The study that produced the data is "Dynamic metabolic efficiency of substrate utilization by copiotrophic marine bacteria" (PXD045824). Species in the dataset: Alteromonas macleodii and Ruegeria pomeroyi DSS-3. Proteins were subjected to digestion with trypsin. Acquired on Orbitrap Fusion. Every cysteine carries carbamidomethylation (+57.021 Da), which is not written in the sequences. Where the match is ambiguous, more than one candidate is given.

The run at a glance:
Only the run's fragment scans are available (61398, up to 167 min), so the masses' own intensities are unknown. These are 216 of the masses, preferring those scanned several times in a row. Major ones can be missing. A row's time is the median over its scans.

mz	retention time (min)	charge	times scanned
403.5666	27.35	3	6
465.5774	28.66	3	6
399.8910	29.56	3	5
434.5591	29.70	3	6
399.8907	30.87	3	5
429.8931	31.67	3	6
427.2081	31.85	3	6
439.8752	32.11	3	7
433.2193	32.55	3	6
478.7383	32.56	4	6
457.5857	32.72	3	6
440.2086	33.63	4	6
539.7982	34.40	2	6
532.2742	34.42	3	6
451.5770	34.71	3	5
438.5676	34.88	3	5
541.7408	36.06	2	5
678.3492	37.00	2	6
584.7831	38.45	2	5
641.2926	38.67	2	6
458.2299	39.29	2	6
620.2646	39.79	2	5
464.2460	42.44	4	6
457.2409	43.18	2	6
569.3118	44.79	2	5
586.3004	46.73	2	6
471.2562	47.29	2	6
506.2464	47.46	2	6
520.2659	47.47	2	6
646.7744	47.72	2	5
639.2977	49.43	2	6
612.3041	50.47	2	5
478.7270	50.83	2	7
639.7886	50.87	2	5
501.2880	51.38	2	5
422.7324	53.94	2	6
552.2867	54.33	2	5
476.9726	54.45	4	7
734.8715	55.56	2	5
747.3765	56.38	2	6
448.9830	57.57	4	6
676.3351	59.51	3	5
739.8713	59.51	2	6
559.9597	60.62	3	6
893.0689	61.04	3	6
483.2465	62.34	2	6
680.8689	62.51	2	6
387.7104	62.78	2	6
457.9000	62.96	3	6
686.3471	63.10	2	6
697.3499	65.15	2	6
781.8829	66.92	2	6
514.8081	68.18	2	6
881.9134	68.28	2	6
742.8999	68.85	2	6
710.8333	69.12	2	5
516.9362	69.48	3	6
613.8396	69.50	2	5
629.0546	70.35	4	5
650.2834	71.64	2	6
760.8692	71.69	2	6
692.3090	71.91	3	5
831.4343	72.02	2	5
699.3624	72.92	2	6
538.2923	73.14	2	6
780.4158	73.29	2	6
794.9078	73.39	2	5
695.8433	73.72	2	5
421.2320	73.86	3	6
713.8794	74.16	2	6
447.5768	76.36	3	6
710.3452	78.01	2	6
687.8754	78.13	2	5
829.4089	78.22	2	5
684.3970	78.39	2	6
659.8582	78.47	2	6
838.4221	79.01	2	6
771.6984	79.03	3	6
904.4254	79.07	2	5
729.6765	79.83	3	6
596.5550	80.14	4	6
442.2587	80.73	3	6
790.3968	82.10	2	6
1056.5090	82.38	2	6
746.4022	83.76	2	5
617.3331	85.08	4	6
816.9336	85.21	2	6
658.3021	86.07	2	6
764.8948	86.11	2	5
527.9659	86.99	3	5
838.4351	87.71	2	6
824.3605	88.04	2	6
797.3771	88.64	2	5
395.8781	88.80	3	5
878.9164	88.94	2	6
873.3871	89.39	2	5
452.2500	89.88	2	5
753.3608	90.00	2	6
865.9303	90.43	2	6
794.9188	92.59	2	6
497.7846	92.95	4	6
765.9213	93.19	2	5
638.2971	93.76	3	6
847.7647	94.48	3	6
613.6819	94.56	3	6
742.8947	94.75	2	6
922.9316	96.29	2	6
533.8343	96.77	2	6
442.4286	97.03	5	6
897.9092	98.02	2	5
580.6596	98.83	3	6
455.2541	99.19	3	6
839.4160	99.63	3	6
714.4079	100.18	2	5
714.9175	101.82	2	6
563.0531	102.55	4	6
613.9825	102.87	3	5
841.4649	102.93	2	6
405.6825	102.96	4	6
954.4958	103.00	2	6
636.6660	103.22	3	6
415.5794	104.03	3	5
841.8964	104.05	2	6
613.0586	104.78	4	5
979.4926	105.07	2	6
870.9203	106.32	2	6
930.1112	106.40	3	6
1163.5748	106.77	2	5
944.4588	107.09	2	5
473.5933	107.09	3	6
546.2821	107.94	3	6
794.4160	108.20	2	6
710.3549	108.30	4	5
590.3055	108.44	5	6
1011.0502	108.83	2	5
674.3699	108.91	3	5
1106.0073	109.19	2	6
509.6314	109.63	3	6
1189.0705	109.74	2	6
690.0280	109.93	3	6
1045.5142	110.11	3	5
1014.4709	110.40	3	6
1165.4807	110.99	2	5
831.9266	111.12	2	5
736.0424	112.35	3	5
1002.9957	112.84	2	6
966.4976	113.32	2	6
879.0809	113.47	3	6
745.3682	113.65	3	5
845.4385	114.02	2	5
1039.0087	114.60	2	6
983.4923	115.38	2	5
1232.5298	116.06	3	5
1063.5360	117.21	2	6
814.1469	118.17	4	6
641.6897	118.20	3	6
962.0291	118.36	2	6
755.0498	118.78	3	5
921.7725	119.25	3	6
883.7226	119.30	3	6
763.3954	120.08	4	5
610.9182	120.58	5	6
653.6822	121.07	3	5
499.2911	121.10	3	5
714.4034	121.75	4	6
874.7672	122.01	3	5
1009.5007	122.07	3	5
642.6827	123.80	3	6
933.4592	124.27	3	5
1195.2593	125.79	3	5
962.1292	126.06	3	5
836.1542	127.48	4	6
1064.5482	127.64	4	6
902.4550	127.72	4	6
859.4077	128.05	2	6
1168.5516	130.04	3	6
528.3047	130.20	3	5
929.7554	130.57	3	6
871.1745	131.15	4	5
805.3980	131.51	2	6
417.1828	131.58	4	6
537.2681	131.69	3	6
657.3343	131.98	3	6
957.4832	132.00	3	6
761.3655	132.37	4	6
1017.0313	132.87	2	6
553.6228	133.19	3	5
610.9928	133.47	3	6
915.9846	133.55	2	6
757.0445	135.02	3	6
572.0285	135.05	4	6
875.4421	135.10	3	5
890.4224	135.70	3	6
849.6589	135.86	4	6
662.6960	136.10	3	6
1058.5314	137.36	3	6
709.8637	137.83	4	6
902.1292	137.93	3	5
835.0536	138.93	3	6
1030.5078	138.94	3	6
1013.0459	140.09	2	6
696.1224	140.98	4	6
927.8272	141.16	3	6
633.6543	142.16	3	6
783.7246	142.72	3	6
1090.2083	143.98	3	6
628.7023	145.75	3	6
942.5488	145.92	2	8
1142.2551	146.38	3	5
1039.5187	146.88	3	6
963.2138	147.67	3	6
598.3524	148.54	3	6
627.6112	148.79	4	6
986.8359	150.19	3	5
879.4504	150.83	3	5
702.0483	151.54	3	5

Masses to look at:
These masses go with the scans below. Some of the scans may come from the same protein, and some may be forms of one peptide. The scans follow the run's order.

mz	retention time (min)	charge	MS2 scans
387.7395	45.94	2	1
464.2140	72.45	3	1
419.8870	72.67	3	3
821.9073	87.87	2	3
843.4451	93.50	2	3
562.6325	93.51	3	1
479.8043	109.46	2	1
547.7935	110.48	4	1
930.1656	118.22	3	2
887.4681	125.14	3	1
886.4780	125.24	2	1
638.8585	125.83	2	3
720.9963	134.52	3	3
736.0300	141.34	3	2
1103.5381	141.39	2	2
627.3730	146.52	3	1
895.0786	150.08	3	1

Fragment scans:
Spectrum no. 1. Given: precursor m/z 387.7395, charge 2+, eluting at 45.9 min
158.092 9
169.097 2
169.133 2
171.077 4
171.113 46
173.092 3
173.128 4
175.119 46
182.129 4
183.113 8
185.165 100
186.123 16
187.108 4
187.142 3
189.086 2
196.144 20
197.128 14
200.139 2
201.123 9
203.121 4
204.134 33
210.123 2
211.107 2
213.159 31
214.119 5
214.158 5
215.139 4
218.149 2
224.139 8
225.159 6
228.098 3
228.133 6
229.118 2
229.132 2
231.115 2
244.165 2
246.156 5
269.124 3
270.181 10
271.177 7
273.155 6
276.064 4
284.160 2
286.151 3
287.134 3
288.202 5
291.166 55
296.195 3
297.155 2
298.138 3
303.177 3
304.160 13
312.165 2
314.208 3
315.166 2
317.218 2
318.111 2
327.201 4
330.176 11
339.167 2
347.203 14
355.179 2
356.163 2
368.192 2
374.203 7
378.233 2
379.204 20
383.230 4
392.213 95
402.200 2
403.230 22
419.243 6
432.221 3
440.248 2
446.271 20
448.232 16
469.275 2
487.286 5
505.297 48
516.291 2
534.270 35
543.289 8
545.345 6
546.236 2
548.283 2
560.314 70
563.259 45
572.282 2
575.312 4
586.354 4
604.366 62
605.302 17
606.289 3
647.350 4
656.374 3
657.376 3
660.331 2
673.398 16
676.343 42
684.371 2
Leading candidate: GIVITSGK (prob. 99%)
Fragment assignments: [(171.113, "b2"), (186.123, "y2-H2O"), (187.108, "y2-NH3"), (204.134, "y2"), (270.181, "b3"), (273.155, "y3-H2O"), (291.166, "y3"), (296.195, "int(VIT-H2O)"), (314.208, "int(VIT)"), (374.203, "y4-H2O"), (392.213, "y4"), (487.286, "y5-H2O"), (505.297, "y5"), (586.354, "y6-H2O"), (604.366, "y6")]
Looks chimeric with: VLNVTAR, 2+, precursor 386.74. Ions: y1 175.119, b2 213.159, y2 246.156, b3 327.201, y3 347.203, y4 446.271, y5 560.314, y6 673.398

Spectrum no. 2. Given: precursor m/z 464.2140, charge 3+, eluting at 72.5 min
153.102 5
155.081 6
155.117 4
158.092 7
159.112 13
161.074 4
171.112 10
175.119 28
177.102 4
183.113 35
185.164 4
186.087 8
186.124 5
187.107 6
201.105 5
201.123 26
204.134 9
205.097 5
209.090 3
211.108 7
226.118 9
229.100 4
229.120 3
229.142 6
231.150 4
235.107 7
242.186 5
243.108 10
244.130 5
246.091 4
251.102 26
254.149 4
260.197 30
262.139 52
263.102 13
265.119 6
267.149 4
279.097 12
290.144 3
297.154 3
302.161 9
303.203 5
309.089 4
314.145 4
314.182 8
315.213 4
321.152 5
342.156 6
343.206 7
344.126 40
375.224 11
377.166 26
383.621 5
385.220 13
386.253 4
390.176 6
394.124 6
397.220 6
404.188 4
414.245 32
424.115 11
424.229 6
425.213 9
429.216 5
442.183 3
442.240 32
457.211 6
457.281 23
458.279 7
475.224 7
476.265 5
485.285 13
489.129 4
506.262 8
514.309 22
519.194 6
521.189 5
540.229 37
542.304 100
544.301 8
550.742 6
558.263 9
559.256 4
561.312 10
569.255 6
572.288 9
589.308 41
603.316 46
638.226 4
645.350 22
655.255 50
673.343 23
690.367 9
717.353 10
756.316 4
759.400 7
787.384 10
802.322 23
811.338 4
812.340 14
Leading candidate: KANAGFFDYDDK (prob. 99%)
Fragment assignments: [(183.113, "b2-NH3"), (243.108, "int(NAG)"), (244.130, "y2-H2O"), (262.139, "y2"), (297.154, "b3-NH3"), (314.145, "int(ANAG)"), (314.182, "b3"), (377.166, "y3"), (385.220, "b4"), (390.176, "int(NAGF)"), (394.124, "int(DYD)"), (414.245, "a5"), (424.229, "b5-H2O"), (425.213, "b5-NH3"), (442.240, "b5"), (540.229, "y4"), (561.312, "a6"), (589.308, "b6"), (638.226, "y5-NH3"), (655.255, "y5"), (802.322, "y6")]

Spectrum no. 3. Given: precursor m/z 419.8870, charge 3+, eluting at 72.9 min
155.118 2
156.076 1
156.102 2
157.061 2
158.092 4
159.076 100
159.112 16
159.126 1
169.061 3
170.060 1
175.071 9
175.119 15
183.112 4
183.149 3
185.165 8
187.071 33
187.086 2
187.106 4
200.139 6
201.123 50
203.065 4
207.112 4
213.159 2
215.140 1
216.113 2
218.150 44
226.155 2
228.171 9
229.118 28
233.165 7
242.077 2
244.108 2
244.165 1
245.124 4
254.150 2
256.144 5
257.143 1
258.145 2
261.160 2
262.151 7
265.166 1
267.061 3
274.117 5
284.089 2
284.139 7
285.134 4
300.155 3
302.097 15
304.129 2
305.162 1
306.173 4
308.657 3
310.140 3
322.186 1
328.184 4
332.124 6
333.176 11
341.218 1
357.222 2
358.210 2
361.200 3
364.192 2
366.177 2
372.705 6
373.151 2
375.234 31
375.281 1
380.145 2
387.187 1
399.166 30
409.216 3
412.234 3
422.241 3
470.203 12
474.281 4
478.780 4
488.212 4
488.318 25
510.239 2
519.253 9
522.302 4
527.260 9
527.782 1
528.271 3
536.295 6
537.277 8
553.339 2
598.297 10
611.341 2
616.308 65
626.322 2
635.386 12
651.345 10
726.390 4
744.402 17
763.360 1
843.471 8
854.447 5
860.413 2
Leading candidate: DADLVKPWDAK (prob. 99%)
Fragment assignments: [(159.076, "a2"), (169.061, "b2-H2O"), (185.165, "int(LV-CO)"), (187.071, "b2"), (200.139, "y2-H2O"), (201.123, "y2-NH3"), (213.159, "int(LV)"), (218.150, "y2"), (226.155, "int(KP)"), (228.171, "int(VK)"), (229.118, "int(DL)"), (256.144, "int(PW-CO)"), (284.089, "b3-H2O"), (284.139, "int(PW)"), (300.155, "int(ADL)"), (302.097, "b3"), (308.657, "y5^2"), (328.184, "int(DLV)"), (333.176, "y3"), (361.200, "b7-H2O^2"), (364.192, "y6-NH3^2"), (372.705, "y6^2"), (373.151, "int(WDA)"), (399.166, "int(PWD)"), (412.234, "int(KPW)"), (422.241, "y7^2"), (470.203, "int(PWDA)"), (478.780, "y8^2"), (519.253, "y4"), (527.260, "int(KPWD)"), (527.782, "y9-NH3^2"), (536.295, "y9^2"), (598.297, "y5-H2O"), (616.308, "y5"), (726.390, "y6-H2O"), (744.402, "y6"), (843.471, "y7")]

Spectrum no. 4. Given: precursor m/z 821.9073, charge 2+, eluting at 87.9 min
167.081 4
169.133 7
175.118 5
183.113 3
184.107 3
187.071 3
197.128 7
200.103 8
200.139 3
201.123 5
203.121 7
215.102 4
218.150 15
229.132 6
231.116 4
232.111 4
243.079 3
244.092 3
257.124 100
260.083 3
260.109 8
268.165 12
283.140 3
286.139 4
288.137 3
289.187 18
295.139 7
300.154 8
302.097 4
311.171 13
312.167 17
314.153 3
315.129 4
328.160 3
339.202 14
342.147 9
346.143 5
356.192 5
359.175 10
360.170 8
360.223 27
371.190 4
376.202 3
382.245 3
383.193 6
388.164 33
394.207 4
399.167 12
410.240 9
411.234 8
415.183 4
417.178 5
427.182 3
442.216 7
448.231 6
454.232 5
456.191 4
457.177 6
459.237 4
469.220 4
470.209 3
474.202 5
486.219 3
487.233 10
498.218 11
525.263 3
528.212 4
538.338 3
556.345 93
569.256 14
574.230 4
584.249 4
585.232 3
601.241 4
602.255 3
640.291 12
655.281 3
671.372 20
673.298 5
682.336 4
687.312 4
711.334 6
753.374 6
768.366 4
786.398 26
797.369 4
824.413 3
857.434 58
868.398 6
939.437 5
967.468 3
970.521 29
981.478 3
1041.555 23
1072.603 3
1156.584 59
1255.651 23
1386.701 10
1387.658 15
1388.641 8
Leading candidate: GAQMVDALADDPVAAAK (prob. 99%)
Fragment assignments: [(169.133, "int(PV-CO)"), (187.071, "int(DA)"), (197.128, "int(PV)"), (200.103, "int(AQ)"), (200.139, "y2-H2O"), (201.123, "y2-NH3"), (203.121, "int(MV-CO)"), (215.102, "int(VD)"), (218.150, "y2"), (229.132, "a3"), (231.116, "int(MV)"), (257.124, "b3"), (268.165, "int(PVA)"), (286.139, "int(VDA)"), (289.187, "y3"), (300.154, "int(DAL)"), (302.097, "int(ADD)"), (339.202, "int(PVAA)"), (346.143, "int(MVD)"), (359.175, "int(QMV)"), (360.170, "a4"), (360.223, "y4"), (371.190, "int(DALA)"), (383.193, "int(DPVA)"), (388.164, "b4"), (410.240, "int(PVAAA)"), (415.183, "int(LADD)"), (417.178, "int(MVDA)"), (427.182, "int(DDPV)"), (459.237, "a5"), (469.220, "b5-H2O"), (470.209, "b5-NH3"), (474.202, "int(QMVD)"), (487.233, "b5"), (556.345, "y6"), (584.249, "b6-H2O"), (585.232, "b6-NH3"), (602.255, "b6"), (655.281, "b7-H2O"), (671.372, "y7"), (673.298, "b7"), (768.366, "b8-H2O"), (786.398, "y8"), (970.521, "y10"), (1041.555, "y11"), (1156.584, "y12"), (1255.651, "y13"), (1386.701, "y14")]

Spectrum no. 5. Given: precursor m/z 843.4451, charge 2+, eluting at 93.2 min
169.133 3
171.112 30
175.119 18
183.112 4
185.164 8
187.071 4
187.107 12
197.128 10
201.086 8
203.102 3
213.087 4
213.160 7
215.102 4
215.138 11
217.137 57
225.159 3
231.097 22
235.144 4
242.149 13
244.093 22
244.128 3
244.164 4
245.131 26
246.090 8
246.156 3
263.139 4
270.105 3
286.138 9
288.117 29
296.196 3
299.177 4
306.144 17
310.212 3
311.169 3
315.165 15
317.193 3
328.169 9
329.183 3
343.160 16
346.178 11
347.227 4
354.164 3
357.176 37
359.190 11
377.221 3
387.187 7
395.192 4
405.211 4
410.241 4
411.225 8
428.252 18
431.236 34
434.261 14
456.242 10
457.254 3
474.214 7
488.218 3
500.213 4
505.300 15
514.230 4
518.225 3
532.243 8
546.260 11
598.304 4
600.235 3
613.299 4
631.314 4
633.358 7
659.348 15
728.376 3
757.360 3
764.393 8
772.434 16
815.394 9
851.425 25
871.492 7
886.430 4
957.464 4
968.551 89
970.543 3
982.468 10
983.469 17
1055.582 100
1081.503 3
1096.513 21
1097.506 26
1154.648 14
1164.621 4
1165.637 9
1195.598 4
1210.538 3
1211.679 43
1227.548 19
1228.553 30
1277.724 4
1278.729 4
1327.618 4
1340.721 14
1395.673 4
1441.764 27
Leading candidate: MITEGVSPVLIDNAAR (prob. 99%)
Fragment assignments: [(169.133, "int(PV-CO)"), (175.119, "y1"), (185.164, "int(VL-CO)"), (187.071, "int(EG)"), (187.107, "int(VS)"), (197.128, "int(PV)"), (203.102, "int(TE-CO)"), (213.087, "int(TE-H2O)"), (213.160, "int(VL)"), (215.138, "int(IT)"), (217.137, "a2"), (231.097, "int(TE)"), (244.128, "int(GVS)"), (245.131, "b2"), (246.156, "y2"), (286.138, "int(EGV)"), (288.117, "int(TEG)"), (310.212, "int(PVL)"), (317.193, "y3"), (328.169, "b3-H2O"), (343.160, "int(IDN)"), (346.178, "b3"), (387.187, "int(TEGV)"), (431.236, "y4"), (514.230, "b5-H2O"), (532.243, "b5"), (546.260, "y5"), (613.299, "b6-H2O"), (631.314, "b6"), (659.348, "y6"), (772.434, "y7"), (815.394, "b8"), (871.492, "y8"), (968.551, "y9"), (1055.582, "y10"), (1154.648, "y11"), (1211.679, "y12"), (1340.721, "y13"), (1441.764, "y14")]
Looks chimeric with: LGADVMNMSMQASSIK, 2+, precursor 841.90. Ions: b2 171.112, b3 242.149, y3 347.227, b4 357.176, y4 434.261, b5 456.242, y5 505.300, y6 633.358, y7 764.393, y8 851.425, y9 982.468, y10 1096.513, y11 1227.548

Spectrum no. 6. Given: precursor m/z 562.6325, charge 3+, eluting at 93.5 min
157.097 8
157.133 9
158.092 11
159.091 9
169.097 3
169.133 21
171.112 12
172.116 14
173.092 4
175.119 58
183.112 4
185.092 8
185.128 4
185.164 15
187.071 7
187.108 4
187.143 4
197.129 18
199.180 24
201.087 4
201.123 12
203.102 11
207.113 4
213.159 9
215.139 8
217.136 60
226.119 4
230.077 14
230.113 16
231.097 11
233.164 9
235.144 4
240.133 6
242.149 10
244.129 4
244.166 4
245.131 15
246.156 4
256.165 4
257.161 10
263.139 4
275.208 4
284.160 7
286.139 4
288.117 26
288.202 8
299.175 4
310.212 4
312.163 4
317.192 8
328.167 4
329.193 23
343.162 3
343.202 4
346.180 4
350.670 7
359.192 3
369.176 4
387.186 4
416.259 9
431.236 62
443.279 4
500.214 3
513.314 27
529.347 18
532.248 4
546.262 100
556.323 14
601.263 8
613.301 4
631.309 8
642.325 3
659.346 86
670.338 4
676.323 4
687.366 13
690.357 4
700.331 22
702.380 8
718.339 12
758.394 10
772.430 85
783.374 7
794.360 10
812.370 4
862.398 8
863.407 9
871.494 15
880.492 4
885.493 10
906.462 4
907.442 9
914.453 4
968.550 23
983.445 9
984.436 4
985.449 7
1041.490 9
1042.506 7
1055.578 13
Same neutral mass as scan 5, at another charge and at about the same time. Shared peaks include scan 5's y3, y4, y5, y6, y7, y8, y9 and y10.
Leading candidate: MITEGVSPVLIDNAAR (prob. 99%)
Fragment assignments: [(157.097, "int(GV)"), (158.092, "y1-NH3"), (169.097, "int(VS-H2O)"), (169.133, "int(PV-CO)"), (175.119, "y1"), (185.092, "int(SP)"), (185.164, "int(VL-CO)"), (187.071, "int(EG)"), (187.108, "int(VS)"), (187.143, "int(IT-CO)"), (197.129, "int(PV)"), (203.102, "int(TE-CO)"), (213.159, "int(VL)"), (215.139, "int(IT)"), (217.136, "a2"), (226.119, "int(GVS-H2O)"), (230.077, "int(DN)"), (231.097, "int(TE)"), (244.129, "int(GVS)"), (245.131, "b2"), (246.156, "y2"), (284.160, "int(VSP)"), (286.139, "int(EGV)"), (288.117, "int(TEG)"), (310.212, "int(PVL)"), (317.192, "y3"), (328.167, "b3-H2O"), (343.162, "int(IDN)"), (346.180, "b3"), (387.186, "int(TEGV)"), (431.236, "y4"), (532.248, "b5"), (546.262, "y5"), (613.301, "b6-H2O"), (631.309, "b6"), (642.325, "y6-NH3"), (659.346, "y6"), (700.331, "b7-H2O"), (718.339, "b7"), (772.430, "y7"), (871.494, "y8"), (914.453, "b9"), (968.550, "y9"), (1055.578, "y10")]

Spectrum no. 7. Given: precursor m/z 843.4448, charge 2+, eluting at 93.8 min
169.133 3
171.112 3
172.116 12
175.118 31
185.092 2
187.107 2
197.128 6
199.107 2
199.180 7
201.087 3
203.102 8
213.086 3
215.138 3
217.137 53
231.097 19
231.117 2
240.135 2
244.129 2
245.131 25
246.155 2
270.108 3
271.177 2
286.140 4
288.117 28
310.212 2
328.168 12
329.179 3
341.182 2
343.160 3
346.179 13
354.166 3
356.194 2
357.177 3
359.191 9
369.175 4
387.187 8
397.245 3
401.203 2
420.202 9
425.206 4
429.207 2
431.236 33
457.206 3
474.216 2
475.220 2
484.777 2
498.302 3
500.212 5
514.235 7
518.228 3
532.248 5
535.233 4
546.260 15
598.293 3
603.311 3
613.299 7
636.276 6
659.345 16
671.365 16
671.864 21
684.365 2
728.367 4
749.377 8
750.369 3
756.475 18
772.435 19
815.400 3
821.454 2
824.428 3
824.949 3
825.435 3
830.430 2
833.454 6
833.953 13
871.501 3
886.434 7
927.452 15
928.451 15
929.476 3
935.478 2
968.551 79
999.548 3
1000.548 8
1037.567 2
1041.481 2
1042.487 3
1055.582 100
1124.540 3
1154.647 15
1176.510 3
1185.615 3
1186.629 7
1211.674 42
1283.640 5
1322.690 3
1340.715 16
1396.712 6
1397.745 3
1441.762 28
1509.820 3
Same precursor as scan 5. The peaks in common include that scan's y7, y8, y9, y10, y11, y12, y13 and y14.
Leading candidate: MITEGVSPVLIDNAAR (prob. 99%)
Fragment assignments: [(169.133, "int(PV-CO)"), (175.118, "y1"), (185.092, "int(SP)"), (187.107, "int(VS)"), (197.128, "int(PV)"), (203.102, "int(TE-CO)"), (213.086, "int(TE-H2O)"), (215.138, "int(IT)"), (217.137, "a2"), (231.097, "int(TE)"), (244.129, "int(GVS)"), (245.131, "b2"), (246.155, "y2"), (270.108, "int(TEG-H2O)"), (286.140, "int(EGV)"), (288.117, "int(TEG)"), (310.212, "int(PVL)"), (328.168, "b3-H2O"), (341.182, "int(GVSP)"), (343.160, "int(IDN)"), (346.179, "b3"), (387.187, "int(TEGV)"), (397.245, "int(SPVL)"), (401.203, "int(ITEG)"), (431.236, "y4"), (457.206, "b4-H2O"), (475.220, "b4"), (484.777, "y9^2"), (514.235, "b5-H2O"), (532.248, "b5"), (546.260, "y5"), (613.299, "b6-H2O"), (659.345, "y6"), (772.435, "y7"), (815.400, "b8"), (871.501, "y8"), (968.551, "y9"), (1037.567, "y10-H2O"), (1055.582, "y10"), (1154.647, "y11"), (1211.674, "y12"), (1340.715, "y13"), (1441.762, "y14")]
Looks chimeric with: LLDRGEAGDNIGALLR, 2+, precursor 841.96. Ions: b4 498.302, b6 684.365, y7 756.475, b9 927.452, y12 1185.615

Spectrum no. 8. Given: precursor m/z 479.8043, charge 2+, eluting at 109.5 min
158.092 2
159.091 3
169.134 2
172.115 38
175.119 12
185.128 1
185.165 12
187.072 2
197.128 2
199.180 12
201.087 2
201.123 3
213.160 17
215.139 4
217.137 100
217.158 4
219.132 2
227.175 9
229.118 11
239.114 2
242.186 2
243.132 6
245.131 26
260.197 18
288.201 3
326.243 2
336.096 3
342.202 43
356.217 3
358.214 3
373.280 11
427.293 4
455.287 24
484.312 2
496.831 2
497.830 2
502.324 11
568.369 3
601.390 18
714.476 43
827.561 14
Leading candidate: MLLVEIIK (prob. 99%)
Fragment assignments: [(185.165, "int(LV-CO)"), (199.180, "int(LL-CO)"), (201.123, "int(VE-CO)"), (213.160, "int(LV)"), (215.139, "int(EI-CO)"), (217.137, "a2"), (227.175, "int(LL)"), (229.118, "int(VE)"), (242.186, "y2-H2O"), (243.132, "int(EI)"), (245.131, "b2"), (260.197, "y2"), (326.243, "int(LLV)"), (342.202, "int(LVE)"), (356.217, "int(EII)"), (358.214, "b3"), (373.280, "y3"), (455.287, "int(LLVE)"), (484.312, "y4-H2O"), (502.324, "y4"), (601.390, "y5"), (714.476, "y6"), (827.561, "y7")]

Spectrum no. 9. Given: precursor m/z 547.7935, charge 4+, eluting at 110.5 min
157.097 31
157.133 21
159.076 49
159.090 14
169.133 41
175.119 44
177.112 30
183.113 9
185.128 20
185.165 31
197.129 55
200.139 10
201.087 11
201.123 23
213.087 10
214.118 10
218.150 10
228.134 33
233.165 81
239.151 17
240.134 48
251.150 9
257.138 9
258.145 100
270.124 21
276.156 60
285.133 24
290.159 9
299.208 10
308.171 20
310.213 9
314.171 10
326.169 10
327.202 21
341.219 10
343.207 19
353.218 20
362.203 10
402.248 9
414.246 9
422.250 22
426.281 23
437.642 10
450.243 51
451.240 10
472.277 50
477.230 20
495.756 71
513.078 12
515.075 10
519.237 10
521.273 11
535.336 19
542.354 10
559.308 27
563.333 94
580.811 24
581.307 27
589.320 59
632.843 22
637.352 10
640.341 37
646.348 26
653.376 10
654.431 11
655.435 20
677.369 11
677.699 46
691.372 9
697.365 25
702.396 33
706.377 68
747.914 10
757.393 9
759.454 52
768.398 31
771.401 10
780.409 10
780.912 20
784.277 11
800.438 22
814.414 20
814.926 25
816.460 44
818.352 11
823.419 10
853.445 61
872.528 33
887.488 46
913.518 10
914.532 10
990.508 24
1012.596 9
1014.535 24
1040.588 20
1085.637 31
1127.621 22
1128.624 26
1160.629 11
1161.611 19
Leading candidate: ASVRPEQFIGIHFFSPVEK (prob. 99%)
Fragment assignments: [(159.076, "b2"), (240.134, "b3-H2O"), (258.145, "b3"), (276.156, "y2"), (308.171, "int(GIH)"), (326.169, "int(PVE)"), (343.207, "int(SVR)"), (414.246, "b4"), (472.277, "y4"), (495.756, "y8^2"), (519.237, "int(HFFS)"), (559.308, "y5"), (580.811, "y10^2"), (581.307, "y10^2 13C"), (637.352, "y11^2"), (640.341, "b6"), (677.369, "y17^3"), (706.377, "y6"), (768.398, "b7"), (853.445, "y7"), (990.508, "y8")]

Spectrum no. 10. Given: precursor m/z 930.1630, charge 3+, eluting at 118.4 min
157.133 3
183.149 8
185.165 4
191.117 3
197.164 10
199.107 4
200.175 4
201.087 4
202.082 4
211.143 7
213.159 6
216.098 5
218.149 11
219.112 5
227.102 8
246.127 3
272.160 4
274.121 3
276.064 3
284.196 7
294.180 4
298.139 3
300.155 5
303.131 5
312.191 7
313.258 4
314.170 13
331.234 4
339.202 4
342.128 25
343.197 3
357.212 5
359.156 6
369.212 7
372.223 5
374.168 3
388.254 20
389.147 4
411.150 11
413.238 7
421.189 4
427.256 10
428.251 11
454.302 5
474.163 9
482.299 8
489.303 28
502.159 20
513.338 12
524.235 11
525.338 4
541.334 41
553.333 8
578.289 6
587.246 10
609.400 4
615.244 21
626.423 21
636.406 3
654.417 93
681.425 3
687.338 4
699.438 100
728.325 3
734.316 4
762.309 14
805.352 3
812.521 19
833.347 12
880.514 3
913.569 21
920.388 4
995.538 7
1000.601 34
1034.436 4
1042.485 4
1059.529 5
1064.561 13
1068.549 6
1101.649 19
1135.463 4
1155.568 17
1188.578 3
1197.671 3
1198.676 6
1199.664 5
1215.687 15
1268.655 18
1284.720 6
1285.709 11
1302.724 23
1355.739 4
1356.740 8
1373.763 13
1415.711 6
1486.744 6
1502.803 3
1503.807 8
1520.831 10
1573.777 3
Leading candidate: KVEAIIPEDCIFASNTSTLPITGLAK (prob. 99%)
Fragment assignments: [(191.117, "int(FA-CO)"), (199.107, "int(PE-CO)"), (200.175, "a2"), (201.087, "int(EA)"), (202.082, "int(SN)"), (211.143, "b2-NH3"), (216.098, "int(NT)"), (218.149, "y2"), (219.112, "int(FA)"), (227.102, "int(PE)"), (246.127, "int(CI-CO)"), (272.160, "int(ITG)"), (274.121, "int(CI)"), (276.064, "int(DC)"), (294.180, "int(TLP-H2O)"), (300.155, "int(VEA)"), (303.131, "int(SNT)"), (312.191, "int(TLP)"), (314.170, "int(EAI)"), (331.234, "y3"), (339.202, "b3-H2O"), (342.128, "int(PED)"), (343.197, "int(TGLA)"), (357.212, "b3"), (369.212, "int(PITG)"), (374.168, "int(ASNT)"), (388.254, "y4"), (389.147, "int(DCI)"), (413.238, "int(VEAI)"), (421.189, "int(CIF)"), (427.256, "int(EAII)"), (428.251, "b4"), (482.299, "int(PITGL)"), (489.303, "y5"), (502.159, "int(PEDC)"), (513.338, "a5"), (541.334, "b5"), (553.333, "int(PITGLA)"), (578.289, "b10^2"), (615.244, "int(PEDCI)"), (626.423, "a6"), (636.406, "b6-H2O"), (654.417, "b6"), (681.425, "y7-H2O"), (699.438, "y7"), (762.309, "int(PEDCIF)"), (812.521, "y8"), (880.514, "b8"), (913.569, "y9"), (995.538, "b9"), (1000.601, "y10"), (1059.529, "y20-NH3^2"), (1101.649, "y11"), (1155.568, "b10"), (1197.671, "y12-H2O"), (1198.676, "y12-NH3"), (1215.687, "y12"), (1268.655, "b11"), (1284.720, "y13-H2O"), (1285.709, "y13-NH3"), (1302.724, "y13"), (1355.739, "y14-H2O"), (1356.740, "y14-NH3"), (1373.763, "y14"), (1415.711, "b12"), (1486.744, "b13"), (1502.803, "y15-H2O"), (1503.807, "y15-NH3"), (1520.831, "y15"), (1573.777, "b14")]

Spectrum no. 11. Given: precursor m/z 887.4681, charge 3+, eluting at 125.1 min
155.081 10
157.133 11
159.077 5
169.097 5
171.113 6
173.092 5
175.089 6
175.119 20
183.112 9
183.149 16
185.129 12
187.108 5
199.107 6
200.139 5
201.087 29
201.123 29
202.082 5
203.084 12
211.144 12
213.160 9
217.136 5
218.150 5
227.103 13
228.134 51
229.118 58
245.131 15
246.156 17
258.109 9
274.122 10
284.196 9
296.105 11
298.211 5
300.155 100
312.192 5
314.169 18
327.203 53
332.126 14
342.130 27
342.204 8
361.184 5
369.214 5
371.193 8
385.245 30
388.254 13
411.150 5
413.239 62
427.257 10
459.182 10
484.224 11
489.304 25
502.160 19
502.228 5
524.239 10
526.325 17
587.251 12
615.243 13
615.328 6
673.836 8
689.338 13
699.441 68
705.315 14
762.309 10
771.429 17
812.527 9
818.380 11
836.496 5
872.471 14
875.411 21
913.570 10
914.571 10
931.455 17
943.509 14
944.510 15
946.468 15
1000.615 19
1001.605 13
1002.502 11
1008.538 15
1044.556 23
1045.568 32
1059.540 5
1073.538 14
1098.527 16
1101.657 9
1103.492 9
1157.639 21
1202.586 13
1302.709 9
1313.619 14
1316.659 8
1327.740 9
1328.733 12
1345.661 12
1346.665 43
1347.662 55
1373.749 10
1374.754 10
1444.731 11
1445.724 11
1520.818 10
Relative to scan 10, this peptide measures about 128.08 Da lighter. Shared peaks include scan 10's y7, y8, y9, y10, y11, y13, y14 and y15. Shifted by that mass: that scan's b5 to 413.239 (b4 here), b6 to 526.325 (b5 here), b14 to 1445.724 (b13 here).
Leading candidate: VEAIIPEDCIFASNTSTLPITGLAK (prob. 99%)
Fragment assignments: [(200.139, "y2-H2O"), (201.123, "a2"), (218.150, "y2"), (229.118, "b2"), (298.211, "int(AII)"), (300.155, "b3"), (312.192, "int(TLP)"), (314.169, "int(EAI)"), (342.130, "int(PED)"), (369.214, "int(PITG)"), (385.245, "a4"), (388.254, "y4"), (413.239, "b4"), (427.257, "int(EAII)"), (489.304, "y5"), (502.160, "int(PEDC)"), (526.325, "b5"), (615.243, "int(PEDCI)"), (699.441, "y7"), (762.309, "int(PEDCIF)"), (812.527, "y8"), (913.570, "y9"), (914.571, "y9 13C"), (946.468, "y18-NH3^2"), (1000.615, "y10"), (1059.540, "y20-NH3^2"), (1101.657, "y11"), (1302.709, "y13"), (1373.749, "y14"), (1374.754, "y14 13C"), (1445.724, "b13"), (1520.818, "y15")]
Looks chimeric with: EAMLGLITATPDLDALK, 2+, precursor 886.48. Ions: b2 201.087, b3 332.126, y7 771.429, y8 872.471, y9 943.509, y10 1044.556, y11 1157.639, y13 1327.740

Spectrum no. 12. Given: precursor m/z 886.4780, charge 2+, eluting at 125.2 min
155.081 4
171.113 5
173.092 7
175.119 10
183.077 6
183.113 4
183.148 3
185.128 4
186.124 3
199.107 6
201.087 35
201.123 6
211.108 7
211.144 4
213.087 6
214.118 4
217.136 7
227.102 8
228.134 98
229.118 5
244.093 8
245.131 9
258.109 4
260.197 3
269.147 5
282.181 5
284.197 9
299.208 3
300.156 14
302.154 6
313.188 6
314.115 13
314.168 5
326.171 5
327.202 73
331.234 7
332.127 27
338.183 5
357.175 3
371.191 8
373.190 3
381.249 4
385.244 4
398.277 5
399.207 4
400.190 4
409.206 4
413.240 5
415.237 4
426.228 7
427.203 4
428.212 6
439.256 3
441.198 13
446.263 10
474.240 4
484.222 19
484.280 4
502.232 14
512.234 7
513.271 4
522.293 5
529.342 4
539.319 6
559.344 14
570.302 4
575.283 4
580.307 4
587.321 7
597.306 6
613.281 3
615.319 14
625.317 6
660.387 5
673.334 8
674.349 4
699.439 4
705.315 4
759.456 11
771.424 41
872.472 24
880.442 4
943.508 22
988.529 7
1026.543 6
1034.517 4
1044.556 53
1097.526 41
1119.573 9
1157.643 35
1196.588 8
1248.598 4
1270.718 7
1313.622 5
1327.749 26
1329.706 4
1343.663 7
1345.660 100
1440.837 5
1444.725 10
Leading candidate: EAMLGLITATPDLDALK (prob. 99%)
Fragment assignments: [(173.092, "a2"), (183.077, "b2-H2O"), (201.087, "b2"), (260.197, "y2"), (284.197, "int(LGL)"), (300.156, "int(LDA)"), (302.154, "int(MLG)"), (314.115, "b3-H2O"), (326.171, "int(PDL)"), (331.234, "y3"), (332.127, "b3"), (371.191, "int(TATP)"), (373.190, "int(AMLG)"), (385.244, "int(GLIT)"), (413.240, "int(LDAL)"), (415.237, "int(MLGL)"), (427.203, "b4-H2O"), (441.198, "int(PDLD)"), (446.263, "y4"), (474.240, "a5"), (484.222, "b5-H2O"), (502.232, "b5"), (512.234, "int(PDLDA)"), (559.344, "y5"), (587.321, "a6"), (597.306, "b6-H2O"), (615.319, "b6"), (625.317, "int(PDLDAL)"), (771.424, "y7"), (872.472, "y8"), (943.508, "y9"), (1026.543, "y10-H2O"), (1044.556, "y10"), (1157.643, "y11"), (1270.718, "y12"), (1327.749, "y13"), (1440.837, "y14")]
Looks chimeric with: INVVPEMNDVMGLAIR, 2+, precursor 885.97. Ions: y1 175.119, b2 228.134, b3 327.202, y5 529.342, y6 660.387, y7 759.456, y9 988.529, y12 1345.660, y13 1444.725

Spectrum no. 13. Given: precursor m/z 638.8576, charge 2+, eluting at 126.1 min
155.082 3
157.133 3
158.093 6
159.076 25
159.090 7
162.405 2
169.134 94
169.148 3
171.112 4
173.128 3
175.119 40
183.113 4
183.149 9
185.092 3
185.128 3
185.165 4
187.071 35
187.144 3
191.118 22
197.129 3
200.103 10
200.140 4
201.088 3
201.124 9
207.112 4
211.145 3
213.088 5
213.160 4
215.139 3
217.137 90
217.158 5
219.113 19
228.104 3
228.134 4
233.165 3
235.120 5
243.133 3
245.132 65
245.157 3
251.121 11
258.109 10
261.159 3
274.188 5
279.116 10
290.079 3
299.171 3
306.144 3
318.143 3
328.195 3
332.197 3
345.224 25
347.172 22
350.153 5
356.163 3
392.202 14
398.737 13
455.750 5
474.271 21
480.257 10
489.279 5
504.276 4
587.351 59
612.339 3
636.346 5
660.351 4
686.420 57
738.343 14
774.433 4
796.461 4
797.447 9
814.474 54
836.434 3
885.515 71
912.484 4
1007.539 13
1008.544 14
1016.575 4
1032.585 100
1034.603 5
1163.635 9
Leading candidate: LMFAQVLEAVR (prob. 99%)
Fragment assignments: [(158.093, "y1-NH3"), (171.112, "int(AV)"), (175.119, "y1"), (185.165, "int(VL-CO)"), (191.118, "int(FA-CO)"), (200.103, "int(AQ)"), (200.140, "int(QV-CO)"), (201.088, "int(EA)"), (213.160, "int(VL)"), (215.139, "int(LE-CO)"), (217.137, "a2"), (219.113, "int(FA)"), (228.134, "int(QV)"), (243.133, "int(LE)"), (245.132, "b2"), (251.121, "int(MF-CO)"), (274.188, "y2"), (279.116, "int(MF)"), (299.171, "int(AQV)"), (328.195, "y3-NH3"), (345.224, "y3"), (347.172, "int(FAQ)"), (350.153, "int(MFA)"), (392.202, "b3"), (398.737, "y7-H2O^2"), (474.271, "y4"), (587.351, "y5"), (686.420, "y6"), (796.461, "y7-H2O"), (797.447, "y7-NH3"), (814.474, "y7"), (885.515, "y8"), (1032.585, "y9"), (1163.635, "y10")]

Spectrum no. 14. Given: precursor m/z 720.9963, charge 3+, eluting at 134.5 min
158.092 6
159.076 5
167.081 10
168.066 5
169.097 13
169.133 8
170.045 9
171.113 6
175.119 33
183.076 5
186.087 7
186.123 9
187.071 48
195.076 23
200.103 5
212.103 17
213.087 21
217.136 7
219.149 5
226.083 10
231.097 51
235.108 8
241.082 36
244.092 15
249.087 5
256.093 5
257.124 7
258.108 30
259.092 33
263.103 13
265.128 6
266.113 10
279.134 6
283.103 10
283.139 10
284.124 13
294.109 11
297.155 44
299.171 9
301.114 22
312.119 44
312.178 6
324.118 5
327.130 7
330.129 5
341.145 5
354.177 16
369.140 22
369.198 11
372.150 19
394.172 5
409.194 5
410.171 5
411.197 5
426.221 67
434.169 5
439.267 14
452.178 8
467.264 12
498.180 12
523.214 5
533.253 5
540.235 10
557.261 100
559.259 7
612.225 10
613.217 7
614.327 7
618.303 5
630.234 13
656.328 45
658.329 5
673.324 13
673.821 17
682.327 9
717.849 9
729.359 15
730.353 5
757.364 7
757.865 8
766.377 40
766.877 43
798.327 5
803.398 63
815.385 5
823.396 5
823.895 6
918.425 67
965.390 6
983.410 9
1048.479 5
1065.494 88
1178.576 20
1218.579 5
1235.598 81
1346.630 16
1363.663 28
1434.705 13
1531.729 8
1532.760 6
Leading candidate: EEAGENPAQGLFDFVMGGHR (prob. 99%)
Fragment assignments: [(158.092, "y1-NH3"), (159.076, "int(GE-CO)"), (169.097, "int(PA)"), (171.113, "int(GL)"), (175.119, "y1"), (186.087, "int(QG)"), (187.071, "int(GE)"), (200.103, "int(AQ)"), (212.103, "int(NP)"), (226.083, "int(EN-H2O)"), (231.097, "a2"), (235.108, "int(FD-CO)"), (241.082, "b2-H2O"), (244.092, "int(EN)"), (257.124, "int(AQG)"), (258.108, "int(EAG)"), (259.092, "b2"), (263.103, "int(FD)"), (279.134, "y5^2"), (283.103, "int(GEN-H2O)"), (283.139, "int(NPA)"), (297.155, "int(PAQ)"), (299.171, "int(QGL)"), (301.114, "int(GEN)"), (312.119, "b3-H2O"), (312.178, "y2"), (330.129, "b3"), (341.145, "int(ENP)"), (354.177, "int(PAQG)"), (369.140, "b4-H2O"), (369.198, "y3"), (372.150, "int(AGEN)"), (409.194, "y4-NH3"), (410.171, "int(FDF)"), (411.197, "int(NPAQ)"), (426.221, "y4"), (467.264, "int(PAQGL)"), (498.180, "b5-H2O"), (533.253, "y9^2"), (540.235, "y5-NH3"), (557.261, "y5"), (612.225, "b6-H2O"), (614.327, "int(PAQGLF)"), (618.303, "y11^2"), (630.234, "b6"), (656.328, "y6"), (673.324, "y12-H2O^2"), (673.821, "y12-NH3^2"), (682.327, "y12^2"), (717.849, "y13^2"), (757.364, "y14-H2O^2"), (757.865, "y14-NH3^2"), (766.377, "y14^2"), (766.877, "y14^2 13C"), (798.327, "b8"), (803.398, "y7"), (823.396, "y15^2"), (823.895, "y15^2 13C"), (918.425, "y8"), (965.390, "b10-H2O"), (983.410, "b10"), (1065.494, "y9"), (1178.576, "y10"), (1218.579, "y11-NH3"), (1235.598, "y11"), (1346.630, "y12-NH3"), (1363.663, "y12"), (1434.705, "y13")]

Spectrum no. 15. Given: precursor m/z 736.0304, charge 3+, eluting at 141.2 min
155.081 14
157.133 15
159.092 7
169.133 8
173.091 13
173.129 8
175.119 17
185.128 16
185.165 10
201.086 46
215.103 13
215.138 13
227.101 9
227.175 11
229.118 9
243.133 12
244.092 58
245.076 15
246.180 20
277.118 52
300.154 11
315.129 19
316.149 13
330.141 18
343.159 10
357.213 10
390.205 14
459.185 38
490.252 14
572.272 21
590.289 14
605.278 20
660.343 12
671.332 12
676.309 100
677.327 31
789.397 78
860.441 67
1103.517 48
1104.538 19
Leading candidate: EAFELVDSLVDQALADDEVK (prob. 90%)
Fragment assignments: [(157.133, "int(AL-CO)"), (173.091, "a2"), (185.128, "int(AL)"), (201.086, "b2"), (215.103, "int(VD)"), (215.138, "int(EL-CO)"), (229.118, "int(EV)"), (243.133, "int(EL)"), (244.092, "int(DQ)"), (245.076, "int(DE)"), (246.180, "y2"), (277.118, "int(FE)"), (300.154, "int(LAD)"), (315.129, "int(DQA)"), (316.149, "int(DSL)"), (330.141, "b3-H2O"), (343.159, "int(VDQ)"), (357.213, "y3-H2O"), (390.205, "int(FEL)"), (459.185, "b4-H2O"), (490.252, "y4"), (572.272, "b5-H2O"), (590.289, "b5"), (605.278, "y5"), (671.332, "b6-H2O"), (676.309, "y6"), (789.397, "y7"), (860.441, "y8"), (1103.517, "y10")]

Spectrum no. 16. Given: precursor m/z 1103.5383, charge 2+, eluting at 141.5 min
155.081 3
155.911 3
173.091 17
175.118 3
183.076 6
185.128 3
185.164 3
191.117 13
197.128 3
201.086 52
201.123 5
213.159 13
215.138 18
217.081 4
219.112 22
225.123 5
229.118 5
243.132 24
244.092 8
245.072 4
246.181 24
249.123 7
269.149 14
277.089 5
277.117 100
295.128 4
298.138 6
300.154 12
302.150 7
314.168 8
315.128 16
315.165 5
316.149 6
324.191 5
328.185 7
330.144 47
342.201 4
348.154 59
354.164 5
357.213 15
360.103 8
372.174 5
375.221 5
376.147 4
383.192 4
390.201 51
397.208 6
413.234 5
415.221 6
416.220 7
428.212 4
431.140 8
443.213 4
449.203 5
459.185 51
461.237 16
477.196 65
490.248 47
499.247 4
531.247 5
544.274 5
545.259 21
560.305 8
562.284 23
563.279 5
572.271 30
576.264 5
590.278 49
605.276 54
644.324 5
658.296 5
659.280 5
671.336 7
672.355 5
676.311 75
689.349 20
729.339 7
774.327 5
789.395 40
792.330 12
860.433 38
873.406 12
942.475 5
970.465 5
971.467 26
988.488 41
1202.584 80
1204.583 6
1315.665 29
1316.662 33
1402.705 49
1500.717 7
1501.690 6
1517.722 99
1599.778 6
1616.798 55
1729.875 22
Same neutral mass as scan 15, at another charge and at about the same time. The peaks in common include scan 15's b2, b5, y2, y4, y5, y6, y7 and y8.
Leading candidate: EAFELVDSLVDQALADDEVK (prob. 99%)
Fragment assignments: [(173.091, "a2"), (183.076, "b2-H2O"), (185.128, "int(AL)"), (185.164, "int(LV-CO)"), (191.117, "int(AF-CO)"), (201.086, "b2"), (201.123, "int(SL)"), (213.159, "int(LV)"), (215.138, "int(EL-CO)"), (219.112, "int(AF)"), (225.123, "int(EL-H2O)"), (229.118, "int(EV)"), (243.132, "int(EL)"), (244.092, "int(DQ)"), (246.181, "y2"), (249.123, "int(FE-CO)"), (277.117, "int(FE)"), (298.138, "int(DSL-H2O)"), (300.154, "int(LAD)"), (315.128, "int(DQA)"), (316.149, "int(DSL)"), (324.191, "int(ELV-H2O)"), (328.185, "int(LVD)"), (330.144, "b3-H2O"), (342.201, "int(ELV)"), (348.154, "b3"), (357.213, "y3-H2O"), (360.103, "int(DDE)"), (375.221, "y3"), (390.201, "int(FEL)"), (428.212, "int(DQAL)"), (431.140, "int(ADDE)"), (449.203, "a4"), (459.185, "b4-H2O"), (461.237, "int(AFEL)"), (477.196, "b4"), (490.248, "y4"), (562.284, "a5"), (572.271, "b5-H2O"), (590.278, "b5"), (605.276, "y5"), (658.296, "y6-H2O"), (659.280, "y6-NH3"), (671.336, "b6-H2O"), (676.311, "y6"), (689.349, "b6"), (789.395, "y7"), (860.433, "y8"), (971.467, "y9-NH3"), (988.488, "y9"), (1202.584, "y11"), (1315.665, "y12"), (1316.662, "y12 13C"), (1402.705, "y13"), (1517.722, "y14"), (1599.778, "y15-NH3"), (1616.798, "y15"), (1729.875, "y16")]

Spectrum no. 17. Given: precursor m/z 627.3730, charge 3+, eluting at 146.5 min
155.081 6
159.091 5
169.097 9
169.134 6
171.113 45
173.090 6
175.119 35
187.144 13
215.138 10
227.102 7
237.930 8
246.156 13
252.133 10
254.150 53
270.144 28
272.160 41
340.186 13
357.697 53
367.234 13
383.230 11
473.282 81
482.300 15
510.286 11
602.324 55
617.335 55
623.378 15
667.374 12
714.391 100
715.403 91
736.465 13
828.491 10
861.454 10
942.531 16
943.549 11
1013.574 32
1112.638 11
Leading candidate: IGLPEILLGIFPGGGGTIR (prob. 90%)
Fragment assignments: [(171.113, "b2"), (175.119, "y1"), (340.186, "int(LPE)"), (357.697, "y8^2"), (510.286, "b5"), (617.335, "y7"), (623.378, "b6"), (714.391, "y8"), (736.465, "b7"), (861.454, "y9")]
Looks chimeric with: AVTIPATIVANILEGAVAR, 3+, precursor 627.04. Ions: y2 246.156, b3 272.160, y5 473.282, b5 482.300, y6 602.324, y7 715.403, y8 828.491, y9 942.531, y10 1013.574, y11 1112.638

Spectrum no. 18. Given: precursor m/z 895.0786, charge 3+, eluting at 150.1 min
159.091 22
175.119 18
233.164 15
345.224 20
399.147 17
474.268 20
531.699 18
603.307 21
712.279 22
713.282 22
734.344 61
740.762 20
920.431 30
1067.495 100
Leading candidate: AAMGNAYPESPADDLIFWMEELGR (prob. 90%)
Fragment assignments: [(159.091, "imm. W"), (175.119, "y1"), (345.224, "y3"), (474.268, "y4"), (603.307, "y5"), (734.344, "y6"), (920.431, "y7"), (1067.495, "y8")]

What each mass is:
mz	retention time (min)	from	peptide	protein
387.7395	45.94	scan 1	GIVITSGK	fabJ-1
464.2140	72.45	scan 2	KANAGFFDYDDK	fabJ-1
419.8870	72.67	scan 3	DADLVKPWDAK	fabJ-1
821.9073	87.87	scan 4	GAQMVDALADDPVAAAK	fabJ-1
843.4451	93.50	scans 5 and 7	MITEGVSPVLIDNAAR	fabJ-1
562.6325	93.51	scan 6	MITEGVSPVLIDNAAR	fabJ-1
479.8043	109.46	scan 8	MLLVEIIK	fabJ-1
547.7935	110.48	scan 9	ASVRPEQFIGIHFFSPVEK	fabJ-1
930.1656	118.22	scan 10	KVEAIIPEDCIFASNTSTLPITGLAK	fabJ-1
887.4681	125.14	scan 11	VEAIIPEDCIFASNTSTLPITGLAK	fabJ-1
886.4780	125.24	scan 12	EAMLGLITATPDLDALK	fabJ-1
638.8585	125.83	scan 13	LMFAQVLEAVR	fabJ-1
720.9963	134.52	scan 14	EEAGENPAQGLFDFVMGGHR	fabJ-1
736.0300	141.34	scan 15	EAFELVDSLVDQALADDEVK	fabJ-1
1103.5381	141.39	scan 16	EAFELVDSLVDQALADDEVK	fabJ-1
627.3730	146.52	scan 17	IGLPEILLGIFPGGGGTIR	fabJ-1
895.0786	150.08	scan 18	AAMGNAYPESPADDLIFWMEELGR	fabJ-1

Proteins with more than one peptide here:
- Scans 1, 2, 3, 4, 5, 6, 7, 8, 9, 10, 11, 12, 13, 14, 15, 16, 17 and 18: 15 peptides of Fatty oxidation complex, alpha subunit (fabJ-1, Q5LPC8). These scans cover residues 31-58, 75-94, 147-165, 192-208, 216-226, 388-404, 426-478, 526-541, 570-593, 597-608 and 638-648 of its 733 residues.